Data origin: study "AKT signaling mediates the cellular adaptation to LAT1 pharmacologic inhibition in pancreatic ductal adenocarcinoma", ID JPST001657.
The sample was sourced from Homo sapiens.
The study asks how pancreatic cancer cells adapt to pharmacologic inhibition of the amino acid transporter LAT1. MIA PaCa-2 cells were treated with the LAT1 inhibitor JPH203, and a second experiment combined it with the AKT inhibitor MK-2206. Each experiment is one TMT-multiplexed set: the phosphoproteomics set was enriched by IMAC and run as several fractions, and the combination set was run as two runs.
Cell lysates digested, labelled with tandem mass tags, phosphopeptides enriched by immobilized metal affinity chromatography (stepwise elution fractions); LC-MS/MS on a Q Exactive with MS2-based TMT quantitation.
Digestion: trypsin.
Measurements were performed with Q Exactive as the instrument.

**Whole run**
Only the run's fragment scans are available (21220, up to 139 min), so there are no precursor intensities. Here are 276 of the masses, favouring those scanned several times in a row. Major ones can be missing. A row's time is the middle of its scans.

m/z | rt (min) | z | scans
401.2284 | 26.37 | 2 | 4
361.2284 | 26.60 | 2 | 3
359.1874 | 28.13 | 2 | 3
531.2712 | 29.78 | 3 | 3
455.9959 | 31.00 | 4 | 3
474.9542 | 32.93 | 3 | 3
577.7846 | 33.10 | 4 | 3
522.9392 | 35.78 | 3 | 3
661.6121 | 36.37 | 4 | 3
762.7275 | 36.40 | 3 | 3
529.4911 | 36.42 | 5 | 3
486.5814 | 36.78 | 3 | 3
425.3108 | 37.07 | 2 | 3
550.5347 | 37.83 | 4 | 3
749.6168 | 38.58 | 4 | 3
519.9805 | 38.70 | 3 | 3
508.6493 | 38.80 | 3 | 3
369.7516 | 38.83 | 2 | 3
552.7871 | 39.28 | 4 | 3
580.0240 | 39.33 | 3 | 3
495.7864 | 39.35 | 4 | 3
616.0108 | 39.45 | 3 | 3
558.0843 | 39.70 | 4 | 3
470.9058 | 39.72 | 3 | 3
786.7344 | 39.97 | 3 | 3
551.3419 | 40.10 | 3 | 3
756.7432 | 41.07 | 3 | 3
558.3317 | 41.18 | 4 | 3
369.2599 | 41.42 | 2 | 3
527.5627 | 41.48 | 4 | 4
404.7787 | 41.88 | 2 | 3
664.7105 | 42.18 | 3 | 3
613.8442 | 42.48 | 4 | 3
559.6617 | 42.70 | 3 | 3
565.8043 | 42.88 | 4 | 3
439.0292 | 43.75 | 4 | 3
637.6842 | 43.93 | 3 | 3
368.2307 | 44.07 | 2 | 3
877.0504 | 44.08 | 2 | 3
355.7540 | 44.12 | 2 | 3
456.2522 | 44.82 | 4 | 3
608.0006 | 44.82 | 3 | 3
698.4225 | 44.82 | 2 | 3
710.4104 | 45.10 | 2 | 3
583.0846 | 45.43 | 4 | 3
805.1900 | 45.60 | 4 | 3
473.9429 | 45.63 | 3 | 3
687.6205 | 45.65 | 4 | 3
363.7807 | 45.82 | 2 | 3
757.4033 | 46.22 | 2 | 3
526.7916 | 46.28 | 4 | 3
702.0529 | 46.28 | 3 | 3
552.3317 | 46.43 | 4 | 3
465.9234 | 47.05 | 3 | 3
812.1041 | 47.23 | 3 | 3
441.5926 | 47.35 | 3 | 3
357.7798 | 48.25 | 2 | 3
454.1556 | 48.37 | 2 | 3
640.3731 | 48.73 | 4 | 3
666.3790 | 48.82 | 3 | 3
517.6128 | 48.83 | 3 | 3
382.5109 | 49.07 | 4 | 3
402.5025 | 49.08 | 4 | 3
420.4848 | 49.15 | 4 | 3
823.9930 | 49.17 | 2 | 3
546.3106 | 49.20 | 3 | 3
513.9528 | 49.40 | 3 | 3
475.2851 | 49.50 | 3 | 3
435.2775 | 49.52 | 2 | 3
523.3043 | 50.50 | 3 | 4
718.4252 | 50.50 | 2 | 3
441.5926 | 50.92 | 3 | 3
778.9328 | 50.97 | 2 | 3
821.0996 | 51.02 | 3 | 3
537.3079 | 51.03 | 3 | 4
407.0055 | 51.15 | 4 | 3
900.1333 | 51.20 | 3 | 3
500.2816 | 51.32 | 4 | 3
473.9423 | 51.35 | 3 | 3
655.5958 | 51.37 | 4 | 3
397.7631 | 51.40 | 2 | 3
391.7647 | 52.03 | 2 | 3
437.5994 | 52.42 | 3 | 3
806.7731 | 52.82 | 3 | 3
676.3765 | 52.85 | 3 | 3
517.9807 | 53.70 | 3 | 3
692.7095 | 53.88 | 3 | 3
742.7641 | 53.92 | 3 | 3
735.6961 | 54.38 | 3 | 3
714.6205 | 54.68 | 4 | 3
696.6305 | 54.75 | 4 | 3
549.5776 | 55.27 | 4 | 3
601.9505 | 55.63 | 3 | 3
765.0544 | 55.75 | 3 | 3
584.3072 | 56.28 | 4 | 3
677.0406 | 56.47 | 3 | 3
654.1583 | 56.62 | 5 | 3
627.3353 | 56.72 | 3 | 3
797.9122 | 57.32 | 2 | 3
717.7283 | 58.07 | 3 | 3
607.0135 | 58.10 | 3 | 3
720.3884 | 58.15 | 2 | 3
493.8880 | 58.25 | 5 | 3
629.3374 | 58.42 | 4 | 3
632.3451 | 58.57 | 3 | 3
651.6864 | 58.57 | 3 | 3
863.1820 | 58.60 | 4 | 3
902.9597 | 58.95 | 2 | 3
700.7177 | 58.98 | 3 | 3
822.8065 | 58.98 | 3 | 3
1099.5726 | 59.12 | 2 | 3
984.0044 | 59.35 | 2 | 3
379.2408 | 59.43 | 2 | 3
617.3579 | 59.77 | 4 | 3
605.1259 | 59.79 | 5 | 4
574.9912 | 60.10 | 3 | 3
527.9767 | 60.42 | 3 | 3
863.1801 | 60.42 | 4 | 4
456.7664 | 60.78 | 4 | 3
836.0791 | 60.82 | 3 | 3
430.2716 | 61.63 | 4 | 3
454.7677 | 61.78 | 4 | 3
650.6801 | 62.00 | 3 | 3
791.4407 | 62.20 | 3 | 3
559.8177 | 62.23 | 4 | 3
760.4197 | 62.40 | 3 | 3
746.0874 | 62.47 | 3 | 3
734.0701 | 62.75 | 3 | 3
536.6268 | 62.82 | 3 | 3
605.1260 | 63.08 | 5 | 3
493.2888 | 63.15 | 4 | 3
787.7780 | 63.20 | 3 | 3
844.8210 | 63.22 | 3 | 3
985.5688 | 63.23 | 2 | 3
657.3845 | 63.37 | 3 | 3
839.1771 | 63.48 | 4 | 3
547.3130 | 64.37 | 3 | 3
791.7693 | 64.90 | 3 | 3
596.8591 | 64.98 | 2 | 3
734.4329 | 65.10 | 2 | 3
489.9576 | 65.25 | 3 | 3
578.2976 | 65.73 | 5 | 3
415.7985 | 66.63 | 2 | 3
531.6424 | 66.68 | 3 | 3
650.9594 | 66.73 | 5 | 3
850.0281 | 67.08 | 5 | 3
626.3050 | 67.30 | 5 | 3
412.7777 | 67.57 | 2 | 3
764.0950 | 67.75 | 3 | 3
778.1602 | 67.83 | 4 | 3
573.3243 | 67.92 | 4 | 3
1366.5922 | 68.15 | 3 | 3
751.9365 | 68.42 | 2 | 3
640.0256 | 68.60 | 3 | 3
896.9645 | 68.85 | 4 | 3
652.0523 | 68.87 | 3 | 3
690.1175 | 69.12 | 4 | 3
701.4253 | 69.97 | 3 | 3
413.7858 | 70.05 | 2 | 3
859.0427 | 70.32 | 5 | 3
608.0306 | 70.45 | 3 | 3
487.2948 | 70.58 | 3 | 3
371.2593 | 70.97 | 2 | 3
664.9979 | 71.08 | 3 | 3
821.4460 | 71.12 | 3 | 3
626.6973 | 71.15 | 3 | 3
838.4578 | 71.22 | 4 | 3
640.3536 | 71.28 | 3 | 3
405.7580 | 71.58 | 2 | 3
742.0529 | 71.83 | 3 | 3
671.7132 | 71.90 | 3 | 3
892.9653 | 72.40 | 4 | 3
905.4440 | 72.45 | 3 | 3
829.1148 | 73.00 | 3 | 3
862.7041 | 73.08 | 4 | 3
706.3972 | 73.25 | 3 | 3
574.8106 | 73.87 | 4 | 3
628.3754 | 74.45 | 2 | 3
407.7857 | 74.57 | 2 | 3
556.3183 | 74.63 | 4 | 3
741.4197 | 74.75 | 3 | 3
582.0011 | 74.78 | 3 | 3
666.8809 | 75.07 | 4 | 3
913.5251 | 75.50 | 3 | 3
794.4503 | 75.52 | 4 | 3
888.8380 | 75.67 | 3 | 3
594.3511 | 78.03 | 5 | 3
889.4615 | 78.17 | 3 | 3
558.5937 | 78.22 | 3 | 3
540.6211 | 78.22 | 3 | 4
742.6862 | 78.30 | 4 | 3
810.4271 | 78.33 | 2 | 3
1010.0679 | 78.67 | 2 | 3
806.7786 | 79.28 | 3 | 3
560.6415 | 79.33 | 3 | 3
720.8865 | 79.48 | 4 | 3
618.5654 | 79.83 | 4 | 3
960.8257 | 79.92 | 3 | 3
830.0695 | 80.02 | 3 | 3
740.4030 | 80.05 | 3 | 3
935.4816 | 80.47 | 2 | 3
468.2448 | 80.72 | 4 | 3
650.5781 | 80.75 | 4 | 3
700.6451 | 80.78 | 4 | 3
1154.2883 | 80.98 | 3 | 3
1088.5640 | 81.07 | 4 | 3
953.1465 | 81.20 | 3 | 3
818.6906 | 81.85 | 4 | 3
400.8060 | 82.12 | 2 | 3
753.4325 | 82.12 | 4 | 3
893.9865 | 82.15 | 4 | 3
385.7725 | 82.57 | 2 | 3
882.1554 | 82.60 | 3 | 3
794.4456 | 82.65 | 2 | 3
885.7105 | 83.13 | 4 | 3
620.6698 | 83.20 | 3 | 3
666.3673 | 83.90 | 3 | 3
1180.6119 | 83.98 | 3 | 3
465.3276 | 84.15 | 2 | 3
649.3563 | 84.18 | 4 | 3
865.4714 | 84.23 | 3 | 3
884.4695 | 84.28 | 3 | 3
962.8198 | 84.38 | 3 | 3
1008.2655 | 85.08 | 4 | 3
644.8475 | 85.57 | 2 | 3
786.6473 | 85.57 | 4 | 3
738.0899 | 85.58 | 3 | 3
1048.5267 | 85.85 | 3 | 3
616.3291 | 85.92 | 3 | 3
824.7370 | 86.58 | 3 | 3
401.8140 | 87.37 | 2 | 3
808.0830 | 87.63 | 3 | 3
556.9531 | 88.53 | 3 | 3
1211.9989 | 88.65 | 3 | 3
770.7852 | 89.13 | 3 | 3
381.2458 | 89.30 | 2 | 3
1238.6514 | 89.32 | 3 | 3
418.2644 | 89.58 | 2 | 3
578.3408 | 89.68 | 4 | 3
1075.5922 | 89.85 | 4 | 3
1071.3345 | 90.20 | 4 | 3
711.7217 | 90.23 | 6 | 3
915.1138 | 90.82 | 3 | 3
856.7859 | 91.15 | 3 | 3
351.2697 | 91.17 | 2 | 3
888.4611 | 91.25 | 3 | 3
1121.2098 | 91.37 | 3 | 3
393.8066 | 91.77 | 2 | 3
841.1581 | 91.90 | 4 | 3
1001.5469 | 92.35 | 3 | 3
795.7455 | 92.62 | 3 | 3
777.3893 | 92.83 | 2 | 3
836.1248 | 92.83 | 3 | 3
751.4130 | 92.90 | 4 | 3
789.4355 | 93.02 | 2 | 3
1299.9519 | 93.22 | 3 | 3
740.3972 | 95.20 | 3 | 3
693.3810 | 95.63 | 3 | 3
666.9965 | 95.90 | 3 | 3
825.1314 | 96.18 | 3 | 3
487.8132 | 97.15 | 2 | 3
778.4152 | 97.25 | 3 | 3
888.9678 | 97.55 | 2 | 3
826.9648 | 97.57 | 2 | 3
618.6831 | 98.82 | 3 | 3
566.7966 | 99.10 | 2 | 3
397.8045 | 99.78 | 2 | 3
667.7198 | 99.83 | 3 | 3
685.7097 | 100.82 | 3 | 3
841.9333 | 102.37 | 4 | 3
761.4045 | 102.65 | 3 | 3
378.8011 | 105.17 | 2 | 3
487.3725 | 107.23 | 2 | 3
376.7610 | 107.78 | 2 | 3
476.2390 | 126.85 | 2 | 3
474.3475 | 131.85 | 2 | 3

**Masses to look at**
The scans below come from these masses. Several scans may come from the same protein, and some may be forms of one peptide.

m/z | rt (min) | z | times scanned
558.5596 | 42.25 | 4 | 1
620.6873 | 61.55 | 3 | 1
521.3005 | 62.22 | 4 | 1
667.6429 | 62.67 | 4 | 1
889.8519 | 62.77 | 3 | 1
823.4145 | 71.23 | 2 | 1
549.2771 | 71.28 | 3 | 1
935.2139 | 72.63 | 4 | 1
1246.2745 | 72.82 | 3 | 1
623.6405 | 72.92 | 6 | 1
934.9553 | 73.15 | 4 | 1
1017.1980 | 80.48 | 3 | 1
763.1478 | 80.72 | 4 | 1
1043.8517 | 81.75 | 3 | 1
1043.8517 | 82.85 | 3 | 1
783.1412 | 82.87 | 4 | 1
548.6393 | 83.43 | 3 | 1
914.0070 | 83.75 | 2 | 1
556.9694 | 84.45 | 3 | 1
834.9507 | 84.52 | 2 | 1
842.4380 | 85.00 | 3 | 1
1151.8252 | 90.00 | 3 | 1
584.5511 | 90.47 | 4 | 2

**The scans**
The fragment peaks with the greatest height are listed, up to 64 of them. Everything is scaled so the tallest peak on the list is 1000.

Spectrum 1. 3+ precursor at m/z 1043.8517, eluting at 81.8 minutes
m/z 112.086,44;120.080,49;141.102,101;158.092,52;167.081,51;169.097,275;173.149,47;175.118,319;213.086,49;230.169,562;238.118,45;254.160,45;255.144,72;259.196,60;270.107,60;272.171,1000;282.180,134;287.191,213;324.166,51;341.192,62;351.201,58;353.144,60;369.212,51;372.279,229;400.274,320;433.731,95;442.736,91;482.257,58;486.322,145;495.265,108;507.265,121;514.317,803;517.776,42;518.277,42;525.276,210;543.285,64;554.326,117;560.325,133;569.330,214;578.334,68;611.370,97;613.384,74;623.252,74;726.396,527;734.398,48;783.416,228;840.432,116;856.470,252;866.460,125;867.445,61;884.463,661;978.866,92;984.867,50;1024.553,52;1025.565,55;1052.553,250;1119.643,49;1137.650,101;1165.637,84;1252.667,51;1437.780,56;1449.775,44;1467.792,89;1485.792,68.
Assignments:
  112.086 imm(R-NH3)
  120.080 imm(F)
  141.102 internal PA-CO
  158.092 y1-NH3
  169.097 internal PA
  175.118 y1
  213.086 internal PD
  230.169 tag ion
  254.160 y2-H2O
  255.144 y2-NH3
  259.196 a1
  270.107 internal PDG
  272.171 y2
  282.180 internal PAL
  287.191 b1
  341.192 y3-H3PO4
  369.212 internal PALS
  372.279 a2
  400.274 b2
  486.322 a3
  514.317 b3
  525.276 y5-H3PO4
  569.330 y9-H3PO4(2+)
  611.370 b4
  613.384 internal PASK(tmt)
  623.252 y5
  726.396 b5
  783.416 b6
  856.470 a7
  866.460 b7-H2O
  867.445 b7-NH3
  884.463 b7
  1024.553 a9
  1025.565 a9+i
  1052.553 b9
  1137.650 y9-H3PO4
  1165.637 b10
  1252.667 b11
  1449.775 b13-NH3
Call: (tmt)-GLNPDGTPALSTLGGFS(ph)PASK(tmt)PSS(ph)PR, probability 0.60 or (tmt)-GLNPDGTPALST(ph)LGGFSPASK(tmt)PSS(ph)PR, probability 0.30 or (tmt)-GLNPDGTPALS(ph)TLGGFSPASK(tmt)PSS(ph)PR, probability 0.05
The peaks do not settle the modification site.
From: Cyclin-L1 (CCNL1, Q9UK58)

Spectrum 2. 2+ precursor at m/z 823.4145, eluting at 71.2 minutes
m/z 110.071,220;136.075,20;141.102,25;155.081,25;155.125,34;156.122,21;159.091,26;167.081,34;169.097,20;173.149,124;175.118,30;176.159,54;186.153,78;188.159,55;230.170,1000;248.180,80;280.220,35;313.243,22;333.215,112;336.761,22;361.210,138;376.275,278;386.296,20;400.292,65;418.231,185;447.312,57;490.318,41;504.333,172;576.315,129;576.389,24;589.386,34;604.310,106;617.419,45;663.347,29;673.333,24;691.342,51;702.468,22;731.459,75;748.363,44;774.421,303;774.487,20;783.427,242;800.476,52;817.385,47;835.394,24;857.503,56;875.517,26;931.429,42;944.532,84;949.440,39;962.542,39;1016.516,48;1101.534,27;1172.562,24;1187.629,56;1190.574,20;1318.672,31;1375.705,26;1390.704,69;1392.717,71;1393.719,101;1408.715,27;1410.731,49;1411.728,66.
Assignments:
  159.091 imm(W)
  230.170 tag ion
  333.215 a1
  361.210 b1
  376.275 y1
  418.231 b2
  447.312 y2
  504.333 y3
  576.315 a3
  604.310 b3
  617.419 y4
  663.347 a4
  673.333 b4-H2O
  691.342 b4
  731.459 y6
  748.363 b5
  774.421 precursor-H3PO4(2+)
  800.476 y7-H3PO4
  817.385 b6-H3PO4
  857.503 y8-H3PO4
  931.429 b8-H3PO4
  944.532 y9-H3PO4
  1101.534 b10-H3PO4
  1172.562 b11-H3PO4
  1187.629 y11-H3PO4
Call: (tmt)-MGWSGS(ph)GGLGAK(tmt), probability 0.99
From: Calcium homeostasis endoplasmic reticulum protein (CHERP, Q8IWX8)

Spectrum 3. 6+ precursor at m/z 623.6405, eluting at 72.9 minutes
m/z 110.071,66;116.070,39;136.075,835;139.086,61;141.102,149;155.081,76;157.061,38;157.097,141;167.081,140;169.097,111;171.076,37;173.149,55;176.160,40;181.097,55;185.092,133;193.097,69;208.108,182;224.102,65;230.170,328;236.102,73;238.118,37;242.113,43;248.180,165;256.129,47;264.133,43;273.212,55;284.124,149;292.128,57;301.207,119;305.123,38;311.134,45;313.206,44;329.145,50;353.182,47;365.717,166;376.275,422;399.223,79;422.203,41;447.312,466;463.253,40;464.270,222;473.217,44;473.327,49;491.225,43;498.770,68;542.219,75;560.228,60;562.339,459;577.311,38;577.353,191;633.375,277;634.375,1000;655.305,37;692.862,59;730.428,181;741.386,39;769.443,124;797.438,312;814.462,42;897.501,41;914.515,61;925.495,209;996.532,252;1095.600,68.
Assignments:
  136.075 imm(Y)
  141.102 internal PA-CO
  155.081 internal PG
  157.097 internal PS-CO
  167.081 internal PS-H2O
  169.097 internal PA
  185.092 internal PS
  224.102 internal PSG-H2O
  230.170 tag ion
  238.118 internal SPA-H2O
  242.113 internal PSG
  256.129 internal SPA
  264.133 internal YQ-CO
  273.212 a1
  284.124 internal PAD
  292.128 internal YQ
  301.207 b1
  329.145 internal PSGS
  353.182 internal PSPA
  365.717 y5(2+)
  376.275 y1
  447.312 y2
  464.270 b2
  562.339 y3
  577.353 b3
  633.375 y4
  634.375 b4
  730.428 y5
  769.443 a5
  797.438 b5
  897.501 a6
  914.515 y7
  925.495 b6
  996.532 b7
  1095.600 b8
Call: (tmt)-AYLGYQAVPSGSSGSLSTSSSSSPPGT(ph)PSPADAK(tmt), probability 0.25 or (tmt)-AYLGYQAVPSGSSGSLSTSSSSS(ph)PPGTPSPADAK(tmt), probability 0.20 or (tmt)-AYLGYQAVPS(ph)GSSGSLSTSSSSSPPGTPSPADAK(tmt), probability 0.05
The peaks do not settle the modification site.
From: CCAAT/enhancer-binding protein beta (CEBPB, P17676), if the peptide is right

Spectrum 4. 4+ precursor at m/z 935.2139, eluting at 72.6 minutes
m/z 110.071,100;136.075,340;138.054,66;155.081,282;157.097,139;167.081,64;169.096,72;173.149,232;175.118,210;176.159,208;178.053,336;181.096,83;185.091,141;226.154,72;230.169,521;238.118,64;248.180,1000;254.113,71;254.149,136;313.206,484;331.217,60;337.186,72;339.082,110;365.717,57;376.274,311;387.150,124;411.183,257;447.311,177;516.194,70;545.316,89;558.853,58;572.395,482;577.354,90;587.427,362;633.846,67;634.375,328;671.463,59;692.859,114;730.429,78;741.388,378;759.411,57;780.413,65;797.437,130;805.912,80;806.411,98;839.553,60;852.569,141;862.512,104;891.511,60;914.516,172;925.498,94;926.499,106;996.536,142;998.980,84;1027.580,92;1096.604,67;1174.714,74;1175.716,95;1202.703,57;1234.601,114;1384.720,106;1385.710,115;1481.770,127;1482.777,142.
Assignments:
  136.075 imm(Y)
  230.169 tag ion
  365.717 y5(2+)
  376.274 y1
  447.311 y2
  545.316 y3-NH3
  577.354 b3
  633.846 y11(2+)
  634.375 b4
  730.429 y5
  797.437 b5
  914.516 y7
  925.498 b6
  926.499 b6+i
  996.536 b7
Call: (tmt)-AYLGYQAVPSGSSGSLSTSSSSS(ph)PPGTPSPADAK(tmt) isolated at M+1, probability 0.20 or (tmt)-AYLGYQAVPS(ph)GSSGSLSTSSSSSPPGTPSPADAK(tmt) isolated at M+1, probability 0.10 or (tmt)-AYLGYQAVPSGS(ph)SGSLSTSSSSSPPGTPSPADAK(tmt) isolated at M+1, probability 0.05 or (tmt)-AYLGYQAVPSGSSGS(ph)LSTSSSSSPPGTPSPADAK(tmt) isolated at M+1, probability 0.05
The peaks do not settle the modification site.
From: CCAAT/enhancer-binding protein beta (CEBPB, P17676), if the peptide is right

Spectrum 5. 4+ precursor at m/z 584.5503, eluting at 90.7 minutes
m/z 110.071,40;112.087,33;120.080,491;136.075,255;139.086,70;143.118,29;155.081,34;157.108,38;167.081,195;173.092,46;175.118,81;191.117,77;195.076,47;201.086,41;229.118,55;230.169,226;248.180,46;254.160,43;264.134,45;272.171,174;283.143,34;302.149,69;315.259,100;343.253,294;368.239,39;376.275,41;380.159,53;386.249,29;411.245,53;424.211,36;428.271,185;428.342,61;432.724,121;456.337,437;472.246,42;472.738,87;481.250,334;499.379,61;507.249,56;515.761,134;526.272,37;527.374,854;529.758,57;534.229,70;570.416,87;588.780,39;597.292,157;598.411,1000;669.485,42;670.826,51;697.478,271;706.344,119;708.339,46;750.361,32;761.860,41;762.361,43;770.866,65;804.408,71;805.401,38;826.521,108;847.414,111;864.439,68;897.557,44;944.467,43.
Assignments:
  110.071 imm(H)
  112.087 imm(R-NH3)
  120.080 imm(F)
  136.075 imm(Y)
  157.108 y1-H2O
  173.092 internal EA-CO
  175.118 y1
  201.086 internal EA
  229.118 internal VE
  230.169 tag ion
  254.160 y2-H2O
  272.171 y2
  315.259 a1
  343.253 b1
  411.245 y3-NH3
  424.211 y7-NH3(2+)
  428.271 y3
  428.342 a2
  432.724 y7(2+)
  456.337 b2
  472.246 y8-H2O(2+)
  472.738 y8-NH3(2+)
  481.250 y8(2+)
  499.379 a3
  515.761 y9-H3PO4(2+)
  526.272 y4-NH3
  527.374 b3
  534.229 internal PPSHD
  570.416 a4
  597.292 y10-H3PO4(2+)
  598.411 b4
  669.485 a5
  670.826 y11-H3PO4(2+)
  697.478 b5
  706.344 y12-H3PO4(2+)
  750.361 y6-NH3
  770.866 y13-H3PO4(2+)
  826.521 b6
  847.414 y7-NH3
  864.439 y7
  897.557 b7
  944.467 y8-NH3
Call: (tmt)-LLAAVEAFYS(ph)PPSHDRPR, probability 0.99
From: Calcium homeostasis endoplasmic reticulum protein (CHERP, Q8IWX8)

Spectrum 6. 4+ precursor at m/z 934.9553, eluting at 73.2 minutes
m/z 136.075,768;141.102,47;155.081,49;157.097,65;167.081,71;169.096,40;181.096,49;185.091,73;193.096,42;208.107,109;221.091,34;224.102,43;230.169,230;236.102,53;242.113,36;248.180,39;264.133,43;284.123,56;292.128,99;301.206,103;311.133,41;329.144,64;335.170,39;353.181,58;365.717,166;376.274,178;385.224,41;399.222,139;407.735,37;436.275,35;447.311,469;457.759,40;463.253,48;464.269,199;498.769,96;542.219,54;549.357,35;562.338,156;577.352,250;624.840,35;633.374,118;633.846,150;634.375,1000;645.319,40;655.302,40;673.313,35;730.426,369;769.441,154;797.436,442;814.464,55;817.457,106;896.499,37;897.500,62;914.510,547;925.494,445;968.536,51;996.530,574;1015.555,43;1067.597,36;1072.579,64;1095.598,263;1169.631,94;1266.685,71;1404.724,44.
Assignments:
  136.075 imm(Y)
  141.102 internal PA-CO
  155.081 internal PG
  157.097 internal PS-CO
  167.081 internal PS-H2O
  169.096 internal PA
  185.091 internal PS
  193.096 internal GY-CO
  221.091 internal GY
  224.102 internal PSG-H2O
  230.169 tag ion
  242.113 internal PSG
  264.133 internal YQ-CO
  284.123 internal PAD
  292.128 internal YQ
  301.206 b1
  329.144 internal PSGS
  353.181 internal PPGT
  365.717 y5(2+)
  376.274 y1
  436.275 a2
  447.311 y2
  457.759 y7(2+)
  464.269 b2
  549.357 a3
  562.338 y3
  577.352 b3
  624.840 y11-H2O(2+)
  633.374 y4
  633.846 y11(2+)
  634.375 b4
  730.426 y5
  769.441 a5
  797.436 b5
  817.457 y6
  896.499 y7-H2O
  897.500 a6
  914.510 y7
  925.494 b6
  968.536 a7
  996.530 b7
  1015.555 y8
  1067.597 a8
  1072.579 y9
  1095.598 b8
  1169.631 y10
  1266.685 y11
Call: (tmt)-AYLGYQAVPSGSSGSLSTSSSSS(ph)PPGTPSPADAK(tmt), probability 0.25 or (tmt)-AYLGYQAVPS(ph)GSSGSLSTSSSSSPPGTPSPADAK(tmt), probability 0.10 or (tmt)-AYLGYQAVPSGS(ph)SGSLSTSSSSSPPGTPSPADAK(tmt), probability 0.10 or (tmt)-AYLGYQAVPSGSSGS(ph)LSTSSSSSPPGTPSPADAK(tmt), probability 0.10
The peaks do not settle the modification site.
From: CCAAT/enhancer-binding protein beta (CEBPB, P17676), if the peptide is right

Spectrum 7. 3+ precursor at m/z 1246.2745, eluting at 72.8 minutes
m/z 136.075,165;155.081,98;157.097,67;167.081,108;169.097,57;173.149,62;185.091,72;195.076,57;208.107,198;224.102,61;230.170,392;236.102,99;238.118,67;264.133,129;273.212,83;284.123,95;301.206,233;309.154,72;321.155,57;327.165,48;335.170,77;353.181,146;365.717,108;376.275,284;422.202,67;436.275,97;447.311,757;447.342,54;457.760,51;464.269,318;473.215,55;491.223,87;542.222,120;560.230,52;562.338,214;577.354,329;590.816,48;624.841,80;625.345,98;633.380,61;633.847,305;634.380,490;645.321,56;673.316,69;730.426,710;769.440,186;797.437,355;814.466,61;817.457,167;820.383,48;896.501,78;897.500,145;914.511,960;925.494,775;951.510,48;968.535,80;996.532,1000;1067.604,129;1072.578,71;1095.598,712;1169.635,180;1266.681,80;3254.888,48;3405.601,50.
Assignments:
  136.075 imm(Y)
  155.081 internal PG
  157.097 internal PS-CO
  167.081 internal PS-H2O
  169.097 internal PA
  185.091 internal PS
  230.170 tag ion
  273.212 a1
  284.123 internal PAD
  301.206 b1
  353.181 internal PPGT
  365.717 y5(2+)
  376.275 y1
  436.275 a2
  447.311 y2
  457.760 y7(2+)
  464.269 b2
  562.338 y3
  577.354 b3
  624.841 y11-H2O(2+)
  625.345 y11-H2O(2+)+i
  633.380 y4
  633.847 y11(2+)
  634.380 b4
  730.426 y5
  769.440 a5
  797.437 b5
  817.457 y6
  896.501 y7-H2O
  897.500 a6
  914.511 y7
  925.494 b6
  968.535 a7
  996.532 b7
  1067.604 a8
  1072.578 y9
  1095.598 b8
  1169.635 y10
  1266.681 y11
Call: (tmt)-AYLGYQAVPSGSSGSLSTSSSSS(ph)PPGTPSPADAK(tmt), probability 0.20 or (tmt)-AYLGYQAVPS(ph)GSSGSLSTSSSSSPPGTPSPADAK(tmt), probability 0.15 or (tmt)-AYLGYQAVPSGS(ph)SGSLSTSSSSSPPGTPSPADAK(tmt), probability 0.10 or (tmt)-AYLGYQAVPSGSS(ph)GSLSTSSSSSPPGTPSPADAK(tmt), probability 0.10
The peaks do not settle the modification site.
From: CCAAT/enhancer-binding protein beta (CEBPB, P17676), if the peptide is right

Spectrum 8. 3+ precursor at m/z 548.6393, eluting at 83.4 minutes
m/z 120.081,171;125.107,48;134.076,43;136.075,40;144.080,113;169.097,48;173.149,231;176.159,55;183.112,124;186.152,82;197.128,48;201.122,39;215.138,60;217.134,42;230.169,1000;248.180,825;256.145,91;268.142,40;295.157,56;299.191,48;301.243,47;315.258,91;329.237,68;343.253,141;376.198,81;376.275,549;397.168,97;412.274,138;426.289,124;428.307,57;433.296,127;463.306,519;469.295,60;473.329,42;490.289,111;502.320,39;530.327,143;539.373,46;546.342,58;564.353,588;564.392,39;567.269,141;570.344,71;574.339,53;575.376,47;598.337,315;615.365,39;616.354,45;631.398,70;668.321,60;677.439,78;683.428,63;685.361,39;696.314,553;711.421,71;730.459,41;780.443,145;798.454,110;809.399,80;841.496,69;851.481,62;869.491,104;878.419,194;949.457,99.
Assignments:
  183.112 internal IS-H2O
  197.128 internal LT-H2O
  201.122 internal IS
  215.138 internal LT
  230.169 tag ion
  376.275 y1
  397.168 b1
  412.274 b2-H3PO4
  463.306 y2
  469.295 b3-H3PO4
  546.342 y3-H2O
  564.353 y3
  567.269 b3
  598.337 b4-H3PO4
  615.365 y10-H2O(2+)
  668.321 a4
  677.439 y4
  696.314 b4
  711.421 b5-H3PO4
  730.459 y5-H2O
  798.454 b6-H3PO4
  809.399 b5
  869.491 b7-H3PO4
  878.419 b6-H2O
  949.457 b7-H2O
Call: (tmt)-S(ph)LGEISALTSK(tmt), probability 0.99
From: Vinculin (VCL, P18206)

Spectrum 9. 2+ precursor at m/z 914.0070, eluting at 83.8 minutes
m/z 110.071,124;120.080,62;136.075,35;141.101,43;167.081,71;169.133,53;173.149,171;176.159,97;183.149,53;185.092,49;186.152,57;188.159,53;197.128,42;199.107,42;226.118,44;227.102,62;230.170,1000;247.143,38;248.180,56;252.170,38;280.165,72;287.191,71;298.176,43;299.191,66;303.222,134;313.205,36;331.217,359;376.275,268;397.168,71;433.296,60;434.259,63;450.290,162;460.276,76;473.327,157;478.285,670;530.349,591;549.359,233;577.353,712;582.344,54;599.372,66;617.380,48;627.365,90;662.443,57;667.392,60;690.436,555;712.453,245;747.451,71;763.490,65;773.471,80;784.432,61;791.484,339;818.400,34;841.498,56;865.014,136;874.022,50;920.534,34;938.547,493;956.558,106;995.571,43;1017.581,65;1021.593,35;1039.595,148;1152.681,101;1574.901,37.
Assignments:
  120.080 imm(F)
  199.107 internal TP
  227.102 internal PE
  230.170 tag ion
  247.143 internal FV
  303.222 a1
  331.217 b1
  376.275 y1
  433.296 y2
  450.290 a2
  460.276 b2-H2O
  478.285 b2
  530.349 y3
  549.359 a3
  577.353 b3
  599.372 y4-H3PO4
  662.443 a4
  690.436 b4
  712.453 y5-H3PO4
  763.490 a5
  773.471 b5-H2O
  791.484 b5
  841.498 y6-H3PO4
  865.014 precursor-H3PO4(2+)
  938.547 y7-H3PO4
  1017.581 b7
  1039.595 y8-H3PO4
  1152.681 y9-H3PO4
Call: (tmt)-TFVLTPELS(ph)PGK(tmt), probability 0.99
From: Mdm2-binding protein (MTBP, Q96DY7)

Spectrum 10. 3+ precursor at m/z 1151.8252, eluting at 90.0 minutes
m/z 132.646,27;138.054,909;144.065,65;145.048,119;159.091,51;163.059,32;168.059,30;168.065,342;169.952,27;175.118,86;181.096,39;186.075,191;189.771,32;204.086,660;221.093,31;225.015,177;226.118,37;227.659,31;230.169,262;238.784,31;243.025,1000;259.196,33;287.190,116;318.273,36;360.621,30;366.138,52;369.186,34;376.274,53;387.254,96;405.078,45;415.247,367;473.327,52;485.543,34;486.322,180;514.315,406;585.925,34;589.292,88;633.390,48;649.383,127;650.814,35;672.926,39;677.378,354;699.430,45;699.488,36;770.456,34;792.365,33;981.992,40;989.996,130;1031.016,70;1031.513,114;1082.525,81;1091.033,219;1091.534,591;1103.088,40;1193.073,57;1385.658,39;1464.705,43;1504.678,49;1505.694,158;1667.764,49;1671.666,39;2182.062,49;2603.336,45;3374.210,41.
Assignments: no assignments
Call: no confident match

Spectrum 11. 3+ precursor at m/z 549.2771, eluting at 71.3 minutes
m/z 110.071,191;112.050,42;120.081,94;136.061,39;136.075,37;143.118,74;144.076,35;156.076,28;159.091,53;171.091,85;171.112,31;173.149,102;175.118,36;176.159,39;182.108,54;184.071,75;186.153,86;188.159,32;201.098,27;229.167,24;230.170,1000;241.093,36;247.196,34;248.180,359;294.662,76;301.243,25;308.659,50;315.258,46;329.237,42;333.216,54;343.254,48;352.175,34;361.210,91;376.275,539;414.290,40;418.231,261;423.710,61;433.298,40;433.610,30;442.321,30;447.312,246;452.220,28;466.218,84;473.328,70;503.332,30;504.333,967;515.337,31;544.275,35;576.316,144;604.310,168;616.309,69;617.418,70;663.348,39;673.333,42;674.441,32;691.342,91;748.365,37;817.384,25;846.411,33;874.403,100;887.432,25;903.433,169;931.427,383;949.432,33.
Same neutral mass as scan 2, in a different charge state and at about the same time. Recurring here: scan 2's b2, b3, b4, b5, y1, y2, y3 and y4.
Assignments:
  143.118 internal GL-CO
  159.091 imm(W)
  171.112 internal GL
  230.170 tag ion
  333.216 a1
  361.210 b1
  376.275 y1
  418.231 b2
  447.312 y2
  504.333 y3
  576.316 a3
  604.310 b3
  617.418 y4
  663.348 a4
  673.333 b4-H2O
  674.441 y5
  691.342 b4
  748.365 b5
  817.384 b6-H3PO4
  874.403 b7-H3PO4
  931.427 b8-H3PO4
Call: (tmt)-MGWSGS(ph)GGLGAK(tmt), probability 0.99
From: Calcium homeostasis endoplasmic reticulum protein (CHERP, Q8IWX8)

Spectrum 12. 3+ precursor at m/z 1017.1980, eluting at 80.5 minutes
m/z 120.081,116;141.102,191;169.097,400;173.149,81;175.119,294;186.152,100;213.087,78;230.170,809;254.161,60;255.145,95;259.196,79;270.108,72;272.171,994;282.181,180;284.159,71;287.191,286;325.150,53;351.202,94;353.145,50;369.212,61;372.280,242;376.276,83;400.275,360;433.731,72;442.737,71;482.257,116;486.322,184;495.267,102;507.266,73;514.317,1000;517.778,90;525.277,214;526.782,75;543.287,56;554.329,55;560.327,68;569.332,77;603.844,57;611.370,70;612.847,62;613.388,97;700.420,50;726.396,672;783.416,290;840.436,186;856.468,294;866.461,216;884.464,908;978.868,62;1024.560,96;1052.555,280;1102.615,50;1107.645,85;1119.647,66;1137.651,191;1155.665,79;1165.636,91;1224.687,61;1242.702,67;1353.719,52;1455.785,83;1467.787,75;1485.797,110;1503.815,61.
Assignments:
  120.081 imm(F)
  141.102 internal PA-CO
  169.097 internal PA
  175.119 y1
  213.087 internal PD
  230.170 tag ion
  254.161 y2-H2O
  255.145 y2-NH3
  259.196 a1
  270.108 internal PDG
  272.171 y2
  282.181 internal PAL
  287.191 b1
  369.212 internal PALS
  372.280 a2
  400.275 b2
  486.322 a3
  514.317 b3
  525.277 y5-H3PO4
  569.332 y9-H3PO4(2+)
  611.370 b4
  612.847 y10-H3PO4(2+)
  613.388 internal PASK(tmt)
  726.396 b5
  783.416 b6
  856.468 a7
  866.461 b7-H2O
  884.464 b7
  1024.560 a9
  1052.555 b9
  1137.651 y9-H3PO4
  1165.636 b10
  1224.687 y10-H3PO4
  1353.719 b12
  1485.797 y13-H3PO4
Call: (tmt)-GLNPDGTPALSTLGGFSPASK(tmt)PSS(ph)PR, probability 0.65 or (tmt)-GLNPDGTPALSTLGGFSPAS(ph)K(tmt)PSSPR, probability 0.15 or (tmt)-GLNPDGTPALSTLGGFS(ph)PASK(tmt)PSSPR, probability 0.15
The peaks do not settle the modification site.
From: Cyclin-L1 (CCNL1, Q9UK58)

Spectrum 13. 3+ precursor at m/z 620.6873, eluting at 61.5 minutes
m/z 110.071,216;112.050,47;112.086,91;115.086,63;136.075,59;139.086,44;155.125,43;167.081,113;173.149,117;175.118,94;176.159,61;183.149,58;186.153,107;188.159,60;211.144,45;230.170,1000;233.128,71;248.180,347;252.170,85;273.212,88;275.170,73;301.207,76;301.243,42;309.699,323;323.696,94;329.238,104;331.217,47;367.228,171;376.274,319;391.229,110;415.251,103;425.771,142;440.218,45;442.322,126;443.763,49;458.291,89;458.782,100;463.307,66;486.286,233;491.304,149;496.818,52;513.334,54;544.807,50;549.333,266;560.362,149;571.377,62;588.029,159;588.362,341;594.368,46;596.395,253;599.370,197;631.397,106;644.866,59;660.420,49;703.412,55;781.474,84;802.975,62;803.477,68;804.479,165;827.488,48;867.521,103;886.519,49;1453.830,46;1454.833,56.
Assignments:
  112.086 imm(R-NH3)
  230.170 tag ion
  273.212 a1
  301.207 b1
  376.274 y1
  415.251 b2
  458.291 a3
  463.307 y2
  486.286 b3
  491.304 y7(2+)
  560.362 y3
  571.377 a4
  588.029 precursor-H3PO4(3+)
  599.370 b4
  631.397 y4
  781.474 b6-H3PO4
  867.521 y6-NH3
Call: (tmt)-ANALLS(ph)PPRAPSK(tmt), probability 0.99
From: Endoribonuclease ZC3H12A (ZC3H12A, Q5D1E8)

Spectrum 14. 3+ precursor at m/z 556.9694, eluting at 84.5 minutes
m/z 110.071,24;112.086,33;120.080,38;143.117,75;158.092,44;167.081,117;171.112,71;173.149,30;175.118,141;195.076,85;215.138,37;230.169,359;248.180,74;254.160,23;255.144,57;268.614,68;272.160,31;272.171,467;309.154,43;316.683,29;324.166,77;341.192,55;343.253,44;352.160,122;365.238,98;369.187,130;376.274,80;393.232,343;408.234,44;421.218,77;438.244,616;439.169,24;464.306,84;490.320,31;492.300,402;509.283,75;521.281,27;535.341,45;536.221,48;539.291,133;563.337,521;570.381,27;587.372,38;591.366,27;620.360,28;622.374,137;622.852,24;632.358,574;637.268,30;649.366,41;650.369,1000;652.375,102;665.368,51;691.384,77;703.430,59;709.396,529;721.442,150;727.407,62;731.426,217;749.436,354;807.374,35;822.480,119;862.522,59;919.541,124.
Assignments:
  112.086 imm(R-NH3)
  143.117 internal VA-CO
  158.092 y1-NH3
  171.112 internal VA
  175.118 y1
  215.138 internal LT
  230.169 tag ion
  254.160 y2-H2O
  255.144 y2-NH3
  268.614 y4(2+)
  272.160 internal GLT
  272.171 y2
  341.192 y3-H3PO4
  365.238 a1
  393.232 b1
  438.244 y4-H3PO4
  439.169 y3
  464.306 a2
  492.300 b2
  535.341 a3
  536.221 y4
  539.291 y5-H3PO4
  563.337 b3
  622.374 a4
  632.358 b4-H2O
  637.268 y5
  650.369 b4
  652.375 y6-H3PO4
  709.396 y7-H3PO4
  721.442 a5
  731.426 b5-H2O
  749.436 b5
  807.374 y7
  822.480 y8-H3PO4
  862.522 b6
  919.541 b7
Call: (tmt)-YVASVLGLTPS(ph)PR, probability 0.99
From: RANBP2-like and GRIP domain-containing protein 5/6 (RGPD5, Q99666) (or a close relative)

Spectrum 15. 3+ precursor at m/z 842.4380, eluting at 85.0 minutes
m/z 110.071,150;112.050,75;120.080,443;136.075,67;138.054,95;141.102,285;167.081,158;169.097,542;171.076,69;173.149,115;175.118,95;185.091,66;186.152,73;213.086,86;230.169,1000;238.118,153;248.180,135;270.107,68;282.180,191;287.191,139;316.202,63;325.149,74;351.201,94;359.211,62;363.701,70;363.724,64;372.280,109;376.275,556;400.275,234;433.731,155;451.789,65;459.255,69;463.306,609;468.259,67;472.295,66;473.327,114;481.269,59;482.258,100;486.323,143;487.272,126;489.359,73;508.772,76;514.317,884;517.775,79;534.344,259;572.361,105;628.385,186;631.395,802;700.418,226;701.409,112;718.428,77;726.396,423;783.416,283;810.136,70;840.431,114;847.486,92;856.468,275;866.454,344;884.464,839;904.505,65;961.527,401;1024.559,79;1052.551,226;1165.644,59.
Assignments:
  120.080 imm(F)
  141.102 internal PA-CO
  169.097 internal PA
  185.091 internal PD-CO
  213.086 internal PD
  230.169 tag ion
  270.107 internal PDG
  282.180 internal PAL
  287.191 b1
  316.202 y4(2+)
  372.280 a2
  376.275 y1
  400.275 b2
  463.306 y2
  481.269 y8-H3PO4(2+)
  486.323 a3
  514.317 b3
  534.344 y3
  631.395 y4
  700.418 y5-H3PO4
  726.396 b5
  783.416 b6
  847.486 y6-H3PO4
  856.468 a7
  866.454 b7-H2O
  884.464 b7
  904.505 y7-H3PO4
  961.527 y8-H3PO4
  1024.559 a9
  1052.551 b9
  1165.644 b10
Call: (tmt)-GLNPDGTPALSTLGGFS(ph)PASK(tmt), probability 0.99
From: Cyclin-L1 (CCNL1, Q9UK58)

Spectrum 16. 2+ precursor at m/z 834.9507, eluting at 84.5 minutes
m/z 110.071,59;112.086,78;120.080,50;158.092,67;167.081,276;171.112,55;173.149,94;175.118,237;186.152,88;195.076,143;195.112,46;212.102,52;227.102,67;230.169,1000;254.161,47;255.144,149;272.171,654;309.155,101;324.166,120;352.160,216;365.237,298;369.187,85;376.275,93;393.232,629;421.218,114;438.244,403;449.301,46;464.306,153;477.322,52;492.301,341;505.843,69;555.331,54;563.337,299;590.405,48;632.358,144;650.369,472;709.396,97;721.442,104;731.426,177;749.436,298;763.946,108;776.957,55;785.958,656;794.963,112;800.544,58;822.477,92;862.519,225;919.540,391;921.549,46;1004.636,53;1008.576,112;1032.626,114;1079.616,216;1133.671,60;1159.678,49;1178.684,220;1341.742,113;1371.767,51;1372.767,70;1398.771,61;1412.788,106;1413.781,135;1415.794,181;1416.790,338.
The same neutral mass as scan 14, in a different charge state and at about the same time. Recurring here: that scan's b2, b3, b4, b5, b6, b7, y1 and y2.
Assignments:
  112.086 imm(R-NH3)
  158.092 y1-NH3
  171.112 internal VA
  175.118 y1
  230.169 tag ion
  254.161 y2-H2O
  255.144 y2-NH3
  272.171 y2
  365.237 a1
  393.232 b1
  438.244 y4-H3PO4
  464.306 a2
  492.301 b2
  563.337 b3
  632.358 b4-H2O
  650.369 b4
  709.396 y7-H3PO4
  721.442 a5
  731.426 b5-H2O
  749.436 b5
  785.958 precursor-H3PO4(2+)
  822.477 y8-H3PO4
  862.519 b6
  919.540 b7
  921.549 y9-H3PO4
  1004.636 a8
  1008.576 y10-H3PO4
  1032.626 b8
  1079.616 y11-H3PO4
  1133.671 b9
  1178.684 y12-H3PO4
Call: (tmt)-YVASVLGLTPS(ph)PR, probability 0.99
From: RANBP2-like and GRIP domain-containing protein 5/6 (RGPD5, Q99666) (or a close relative)

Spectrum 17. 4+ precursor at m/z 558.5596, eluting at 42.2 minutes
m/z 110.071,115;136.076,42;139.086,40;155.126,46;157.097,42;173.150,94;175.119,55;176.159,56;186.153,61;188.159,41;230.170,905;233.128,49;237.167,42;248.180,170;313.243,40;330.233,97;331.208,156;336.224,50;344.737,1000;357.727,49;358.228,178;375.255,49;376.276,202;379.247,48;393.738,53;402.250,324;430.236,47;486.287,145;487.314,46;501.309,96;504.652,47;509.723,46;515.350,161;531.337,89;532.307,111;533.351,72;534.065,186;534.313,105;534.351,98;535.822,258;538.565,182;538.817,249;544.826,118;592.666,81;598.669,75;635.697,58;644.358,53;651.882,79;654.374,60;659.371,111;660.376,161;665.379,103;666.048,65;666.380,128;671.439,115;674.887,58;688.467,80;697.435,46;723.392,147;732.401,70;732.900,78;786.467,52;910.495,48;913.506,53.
Assignments:
  136.076 imm(Y)
  157.097 internal GV
  230.170 tag ion
  330.233 a1
  336.224 y4-NH3(2+)
  344.737 y4(2+)
  358.228 b1
  376.276 y1
  393.738 y5-NH3(2+)
  402.250 y5(2+)
  486.287 b2
  501.309 b5(2+)
  515.350 y2-NH3
  534.065 precursor-H3PO4(4+)
  534.313 precursor-H3PO4(4+)+i
  535.822 b6-H2O(2+)
  544.826 b6(2+)
  644.358 b4
  671.439 y4-NH3
  688.467 y4
  786.467 y5-NH3
Call: (tmt)-QQASK(tmt)SPY(ph)N(deam)GVRK(tmt), probability 0.85
From: Cyclin-L1 (CCNL1, Q9UK58)

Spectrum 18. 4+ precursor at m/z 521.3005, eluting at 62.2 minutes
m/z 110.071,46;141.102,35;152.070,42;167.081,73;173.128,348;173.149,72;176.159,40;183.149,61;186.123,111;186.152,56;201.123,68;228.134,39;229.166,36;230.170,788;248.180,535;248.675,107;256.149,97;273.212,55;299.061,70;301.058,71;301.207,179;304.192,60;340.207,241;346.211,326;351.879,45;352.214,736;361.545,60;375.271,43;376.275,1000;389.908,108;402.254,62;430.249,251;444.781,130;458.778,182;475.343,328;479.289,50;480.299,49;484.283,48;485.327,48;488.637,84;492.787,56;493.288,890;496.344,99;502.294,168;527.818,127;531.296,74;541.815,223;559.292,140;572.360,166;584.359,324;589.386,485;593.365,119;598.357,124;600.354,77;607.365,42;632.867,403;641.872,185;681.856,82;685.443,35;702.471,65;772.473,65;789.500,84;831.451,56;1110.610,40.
Assignments:
  173.128 internal IS-CO
  201.123 internal IS
  228.134 internal IN
  230.170 tag ion
  273.212 a1
  301.207 b1
  376.275 y1
  402.254 a2
  430.249 b2
  458.778 b4(2+)
  475.343 y2
  493.288 b5-H3PO4(2+)
  531.296 a3
  541.815 b6-H3PO4(2+)
  559.292 b3
  572.360 y3-NH3
  589.386 y3
  598.357 b7-H3PO4(2+)
  641.872 b8-H3PO4(2+)
  681.856 b8-H2O(2+)
  685.443 y4-NH3
  702.471 y4
  772.473 y5-NH3
  789.500 y5
Call: (tmt)-AEEK(tmt)S(ph)PISINVK(tmt), probability 0.99
From: Cyclin-L1 (CCNL1, Q9UK58)

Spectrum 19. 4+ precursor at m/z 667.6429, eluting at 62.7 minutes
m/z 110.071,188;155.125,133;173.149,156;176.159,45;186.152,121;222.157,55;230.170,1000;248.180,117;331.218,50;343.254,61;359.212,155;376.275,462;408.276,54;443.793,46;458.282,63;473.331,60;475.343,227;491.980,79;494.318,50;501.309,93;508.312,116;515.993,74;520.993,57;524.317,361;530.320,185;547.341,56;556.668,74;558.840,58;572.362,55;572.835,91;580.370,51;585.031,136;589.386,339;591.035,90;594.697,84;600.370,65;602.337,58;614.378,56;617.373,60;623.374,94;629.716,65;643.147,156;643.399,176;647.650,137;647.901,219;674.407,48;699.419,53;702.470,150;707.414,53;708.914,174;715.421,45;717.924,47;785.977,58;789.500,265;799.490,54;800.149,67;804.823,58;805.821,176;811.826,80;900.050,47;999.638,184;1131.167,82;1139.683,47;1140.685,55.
Relative to scan 18, this peptide measures about 585.37 Da heavier. Shared peaks include scan 18's y1, y2, y3, y4 and y5.
Assignments:
  230.170 tag ion
  331.218 a1
  359.212 b1
  376.275 y1
  408.276 b3(2+)
  443.793 b4(2+)
  458.282 b2
  475.343 y2
  501.309 b7(3+)
  508.312 b5(2+)
  572.362 y3-NH3
  572.835 b6(2+)
  589.386 y3
  643.147 precursor-H3PO4(4+)
  643.399 precursor-H3PO4(4+)+i
  702.470 y4
  785.977 b8-H3PO4(2+)
  789.500 y5
  999.638 y7
Call: (tmt)-EVK(tmt)AEEK(tmt)S(ph)PISINVK(tmt), probability 0.99
From: Cyclin-L1 (CCNL1, Q9UK58)

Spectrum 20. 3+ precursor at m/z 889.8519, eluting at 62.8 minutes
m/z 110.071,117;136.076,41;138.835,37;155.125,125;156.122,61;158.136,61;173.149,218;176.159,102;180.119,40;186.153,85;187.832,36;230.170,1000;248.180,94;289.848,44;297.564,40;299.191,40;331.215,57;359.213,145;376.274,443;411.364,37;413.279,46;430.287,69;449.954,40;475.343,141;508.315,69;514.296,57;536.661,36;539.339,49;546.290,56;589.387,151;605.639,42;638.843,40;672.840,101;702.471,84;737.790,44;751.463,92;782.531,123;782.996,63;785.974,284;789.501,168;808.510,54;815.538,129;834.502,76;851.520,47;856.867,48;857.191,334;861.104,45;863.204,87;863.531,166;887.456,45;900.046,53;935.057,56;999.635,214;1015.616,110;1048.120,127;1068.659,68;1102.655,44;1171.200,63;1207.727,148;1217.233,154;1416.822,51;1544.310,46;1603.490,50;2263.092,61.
The same neutral mass as scan 19, at another charge and at about the same time. Recurring here: that scan's b1, b5(2+), y1, y2, y3, y4, y5 and y7.
Assignments:
  230.170 tag ion
  331.215 a1
  359.213 b1
  376.274 y1
  430.287 a2
  475.343 y2
  508.315 b5(2+)
  589.387 y3
  702.471 y4
  751.463 b7(2+)
  785.974 b8-H3PO4(2+)
  789.501 y5
  815.538 b3
  834.502 b9-H3PO4(2+)
  857.191 precursor-H3PO4(3+)
  999.635 y7
  1015.616 b5
  1048.120 b13-H3PO4(2+)
  1068.659 y8-H3PO4
Call: (tmt)-EVK(tmt)AEEK(tmt)S(ph)PISINVK(tmt), probability 0.99
From: Cyclin-L1 (CCNL1, Q9UK58)

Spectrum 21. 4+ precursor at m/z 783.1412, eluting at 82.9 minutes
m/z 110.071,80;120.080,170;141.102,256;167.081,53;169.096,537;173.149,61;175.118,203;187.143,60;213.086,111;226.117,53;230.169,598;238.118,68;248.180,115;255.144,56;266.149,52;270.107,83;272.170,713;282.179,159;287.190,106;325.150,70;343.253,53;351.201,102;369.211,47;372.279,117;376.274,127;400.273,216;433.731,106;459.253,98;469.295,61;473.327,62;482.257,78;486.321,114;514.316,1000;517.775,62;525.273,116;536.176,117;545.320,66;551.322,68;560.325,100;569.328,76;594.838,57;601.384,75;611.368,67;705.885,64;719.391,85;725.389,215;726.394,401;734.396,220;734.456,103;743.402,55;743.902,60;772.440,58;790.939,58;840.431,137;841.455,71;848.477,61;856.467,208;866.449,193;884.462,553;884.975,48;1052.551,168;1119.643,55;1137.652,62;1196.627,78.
Assignments:
  120.080 imm(F)
  141.102 internal PA-CO
  169.096 internal PA
  175.118 y1
  213.086 internal PD
  230.169 tag ion
  255.144 y2-NH3
  270.107 internal PDG
  272.170 y2
  282.179 internal PAL
  287.190 b1
  369.211 internal PALS
  372.279 a2
  400.273 b2
  486.321 a3
  514.316 b3
  525.273 y5-H3PO4
  569.328 y9-H3PO4(2+)
  611.368 b4
  726.394 b5
  856.467 a7
  866.449 b7-H2O
  884.462 b7
  1052.551 b9
  1137.652 y9-H3PO4
Call: (tmt)-GLNPDGTPALSTLGGFS(ph)PASK(tmt)PSS(ph)PR, probability 0.30 or (tmt)-GLNPDGTPALS(ph)TLGGFSPASK(tmt)PSS(ph)PR, probability 0.20 or (tmt)-GLNPDGTPALST(ph)LGGFSPASK(tmt)PSS(ph)PR, probability 0.15 or (tmt)-GLNPDGT(ph)PALSTLGGFSPASK(tmt)PSS(ph)PR, probability 0.10
The peaks do not settle the modification site.
From: Cyclin-L1 (CCNL1, Q9UK58), if the peptide is right

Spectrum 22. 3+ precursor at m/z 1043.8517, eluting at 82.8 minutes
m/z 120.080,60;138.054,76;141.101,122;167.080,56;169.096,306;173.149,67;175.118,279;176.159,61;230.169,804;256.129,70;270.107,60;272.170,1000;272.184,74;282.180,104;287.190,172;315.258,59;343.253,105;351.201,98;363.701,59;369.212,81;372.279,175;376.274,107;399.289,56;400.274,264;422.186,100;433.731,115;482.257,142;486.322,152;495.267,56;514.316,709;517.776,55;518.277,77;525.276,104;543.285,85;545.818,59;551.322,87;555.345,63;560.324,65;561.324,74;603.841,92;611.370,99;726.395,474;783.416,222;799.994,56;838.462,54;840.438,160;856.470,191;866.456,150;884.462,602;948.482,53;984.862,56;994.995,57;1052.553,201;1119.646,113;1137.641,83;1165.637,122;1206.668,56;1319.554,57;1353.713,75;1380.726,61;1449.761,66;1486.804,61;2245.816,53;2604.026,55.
Assignments:
  120.080 imm(F)
  141.101 internal PA-CO
  169.096 internal PA
  175.118 y1
  230.169 tag ion
  256.129 internal GTP
  270.107 internal PDG
  272.170 y2
  282.180 internal PAL
  287.190 b1
  369.212 internal PALS
  372.279 a2
  400.274 b2
  486.322 a3
  514.316 b3
  525.276 y5-H3PO4
  611.370 b4
  726.395 b5
  783.416 b6
  856.470 a7
  866.456 b7-H2O
  884.462 b7
  1052.553 b9
  1137.641 a10
  1165.637 b10
  1353.713 b12
  1449.761 b13-NH3
Call: (tmt)-GLNPDGTPALSTLGGFS(ph)PASK(tmt)PSS(ph)PR, probability 0.50 or (tmt)-GLNPDGTPALSTLGGFS(ph)PAS(ph)K(tmt)PSSPR, probability 0.40 or (tmt)-GLNPDGTPALSTLGGFS(ph)PASK(tmt)PS(ph)SPR, probability 0.05
The peaks do not settle the modification site.
From: Cyclin-L1 (CCNL1, Q9UK58)

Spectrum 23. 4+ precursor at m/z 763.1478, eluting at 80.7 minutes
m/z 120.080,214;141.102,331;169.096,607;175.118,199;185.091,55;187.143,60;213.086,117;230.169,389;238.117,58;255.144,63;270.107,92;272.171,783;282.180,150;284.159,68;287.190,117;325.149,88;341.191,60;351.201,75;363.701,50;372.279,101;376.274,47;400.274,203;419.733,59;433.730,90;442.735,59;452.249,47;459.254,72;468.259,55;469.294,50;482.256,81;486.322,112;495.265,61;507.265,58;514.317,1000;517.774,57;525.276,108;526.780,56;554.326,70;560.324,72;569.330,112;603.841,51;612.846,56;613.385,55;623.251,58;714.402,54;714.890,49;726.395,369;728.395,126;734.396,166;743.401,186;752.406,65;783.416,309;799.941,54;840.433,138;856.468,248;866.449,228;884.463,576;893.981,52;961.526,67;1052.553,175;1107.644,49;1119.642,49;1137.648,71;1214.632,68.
Against scan 15, the neutral mass is about 524.27 Da heavier. Recurring here: that scan's b1, b2, b3, b5, b6, b7 and b9.
Assignments:
  120.080 imm(F)
  141.102 internal PA-CO
  169.096 internal PA
  175.118 y1
  185.091 internal SP
  213.086 internal PD
  230.169 tag ion
  255.144 y2-NH3
  270.107 internal PDG
  272.171 y2
  282.180 internal PAL
  287.190 b1
  341.191 y3-H3PO4
  372.279 a2
  400.274 b2
  486.322 a3
  514.317 b3
  525.276 y5-H3PO4
  569.330 y9-H3PO4(2+)
  612.846 y10-H3PO4(2+)
  613.385 internal PASK(tmt)
  623.251 y5
  714.890 y12-H3PO4(2+)
  726.395 b5
  743.401 y13-H3PO4(2+)
  783.416 b6
  799.941 y14-H3PO4(2+)
  856.468 a7
  866.449 b7-H2O
  884.463 b7
  893.981 y16-H3PO4(2+)
  1052.553 b9
  1137.648 y9-H3PO4
Call: (tmt)-GLNPDGTPALSTLGGFSPASK(tmt)PSS(ph)PR, probability 0.98
From: Cyclin-L1 (CCNL1, Q9UK58)

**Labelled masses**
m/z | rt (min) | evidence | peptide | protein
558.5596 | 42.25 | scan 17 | (tmt)-QQASK(tmt)SPY(ph)N(deam)GVRK(tmt) | CCNL1
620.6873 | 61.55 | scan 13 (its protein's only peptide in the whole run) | (tmt)-ANALLS(ph)PPRAPSK(tmt) | ZC3H12A (rests on one peptide)
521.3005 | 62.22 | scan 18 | (tmt)-AEEK(tmt)S(ph)PISINVK(tmt) | CCNL1
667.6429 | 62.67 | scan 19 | (tmt)-EVK(tmt)AEEK(tmt)S(ph)PISINVK(tmt) | CCNL1
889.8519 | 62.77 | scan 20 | (tmt)-EVK(tmt)AEEK(tmt)S(ph)PISINVK(tmt) | CCNL1
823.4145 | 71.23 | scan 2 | (tmt)-MGWSGS(ph)GGLGAK(tmt) | CHERP
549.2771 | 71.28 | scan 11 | (tmt)-MGWSGS(ph)GGLGAK(tmt) | CHERP
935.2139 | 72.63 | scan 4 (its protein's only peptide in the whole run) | (tmt)-AYLGYQAVPSGSSGSLSTSSSSS(ph)PPGTPSPADAK(tmt) isolated at M+1 (only a guess) | CEBPB, if the peptide is right (rests on one peptide)
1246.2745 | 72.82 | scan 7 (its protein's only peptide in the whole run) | (tmt)-AYLGYQAVPSGSSGSLSTSSSSS(ph)PPGTPSPADAK(tmt) (only a guess) | CEBPB, if the peptide is right (rests on one peptide)
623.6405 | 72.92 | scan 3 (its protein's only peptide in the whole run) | (tmt)-AYLGYQAVPSGSSGSLSTSSSSSPPGT(ph)PSPADAK(tmt) (only a guess) | CEBPB, if the peptide is right (rests on one peptide)
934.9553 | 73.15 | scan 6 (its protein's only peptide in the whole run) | (tmt)-AYLGYQAVPSGSSGSLSTSSSSS(ph)PPGTPSPADAK(tmt) (only a guess) | CEBPB, if the peptide is right (rests on one peptide)
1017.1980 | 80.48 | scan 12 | (tmt)-GLNPDGTPALSTLGGFSPASK(tmt)PSS(ph)PR (site uncertain) | CCNL1
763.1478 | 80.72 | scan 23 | (tmt)-GLNPDGTPALSTLGGFSPASK(tmt)PSS(ph)PR | CCNL1
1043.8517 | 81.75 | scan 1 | (tmt)-GLNPDGTPALSTLGGFS(ph)PASK(tmt)PSS(ph)PR (site uncertain) | CCNL1
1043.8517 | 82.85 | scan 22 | (tmt)-GLNPDGTPALSTLGGFS(ph)PASK(tmt)PSS(ph)PR (site uncertain) | CCNL1
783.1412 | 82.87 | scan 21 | (tmt)-GLNPDGTPALSTLGGFS(ph)PASK(tmt)PSS(ph)PR (only a guess) | CCNL1, if the peptide is right
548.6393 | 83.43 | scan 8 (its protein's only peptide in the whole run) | (tmt)-S(ph)LGEISALTSK(tmt) | VCL (rests on one peptide)
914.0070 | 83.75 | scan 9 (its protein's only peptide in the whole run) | (tmt)-TFVLTPELS(ph)PGK(tmt) | MTBP (rests on one peptide)
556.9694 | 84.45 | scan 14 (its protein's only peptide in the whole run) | (tmt)-YVASVLGLTPS(ph)PR | RGPD5 (or a close relative) (rests on one peptide)
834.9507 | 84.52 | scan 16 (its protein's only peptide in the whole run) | (tmt)-YVASVLGLTPS(ph)PR | RGPD5 (or a close relative) (rests on one peptide)
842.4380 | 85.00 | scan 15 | (tmt)-GLNPDGTPALSTLGGFS(ph)PASK(tmt) | CCNL1
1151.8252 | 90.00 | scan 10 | unlabelled | -
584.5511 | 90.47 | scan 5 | (tmt)-LLAAVEAFYS(ph)PPSHDRPR | CHERP

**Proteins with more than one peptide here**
- Scans 1, 12, 15, 17, 18, 19, 20, 22 and 23: 5 peptides of Cyclin-L1 (CCNL1, Q9UK58). These scans cover residues 319-359 and 369-381 of its 526 residues. Scan 21 may belong here too.
- Scans 2, 5 and 11: 2 peptides of Calcium homeostasis endoplasmic reticulum protein (CHERP, Q8IWX8). These scans cover residues 686-703 and 852-863 of its 916 residues.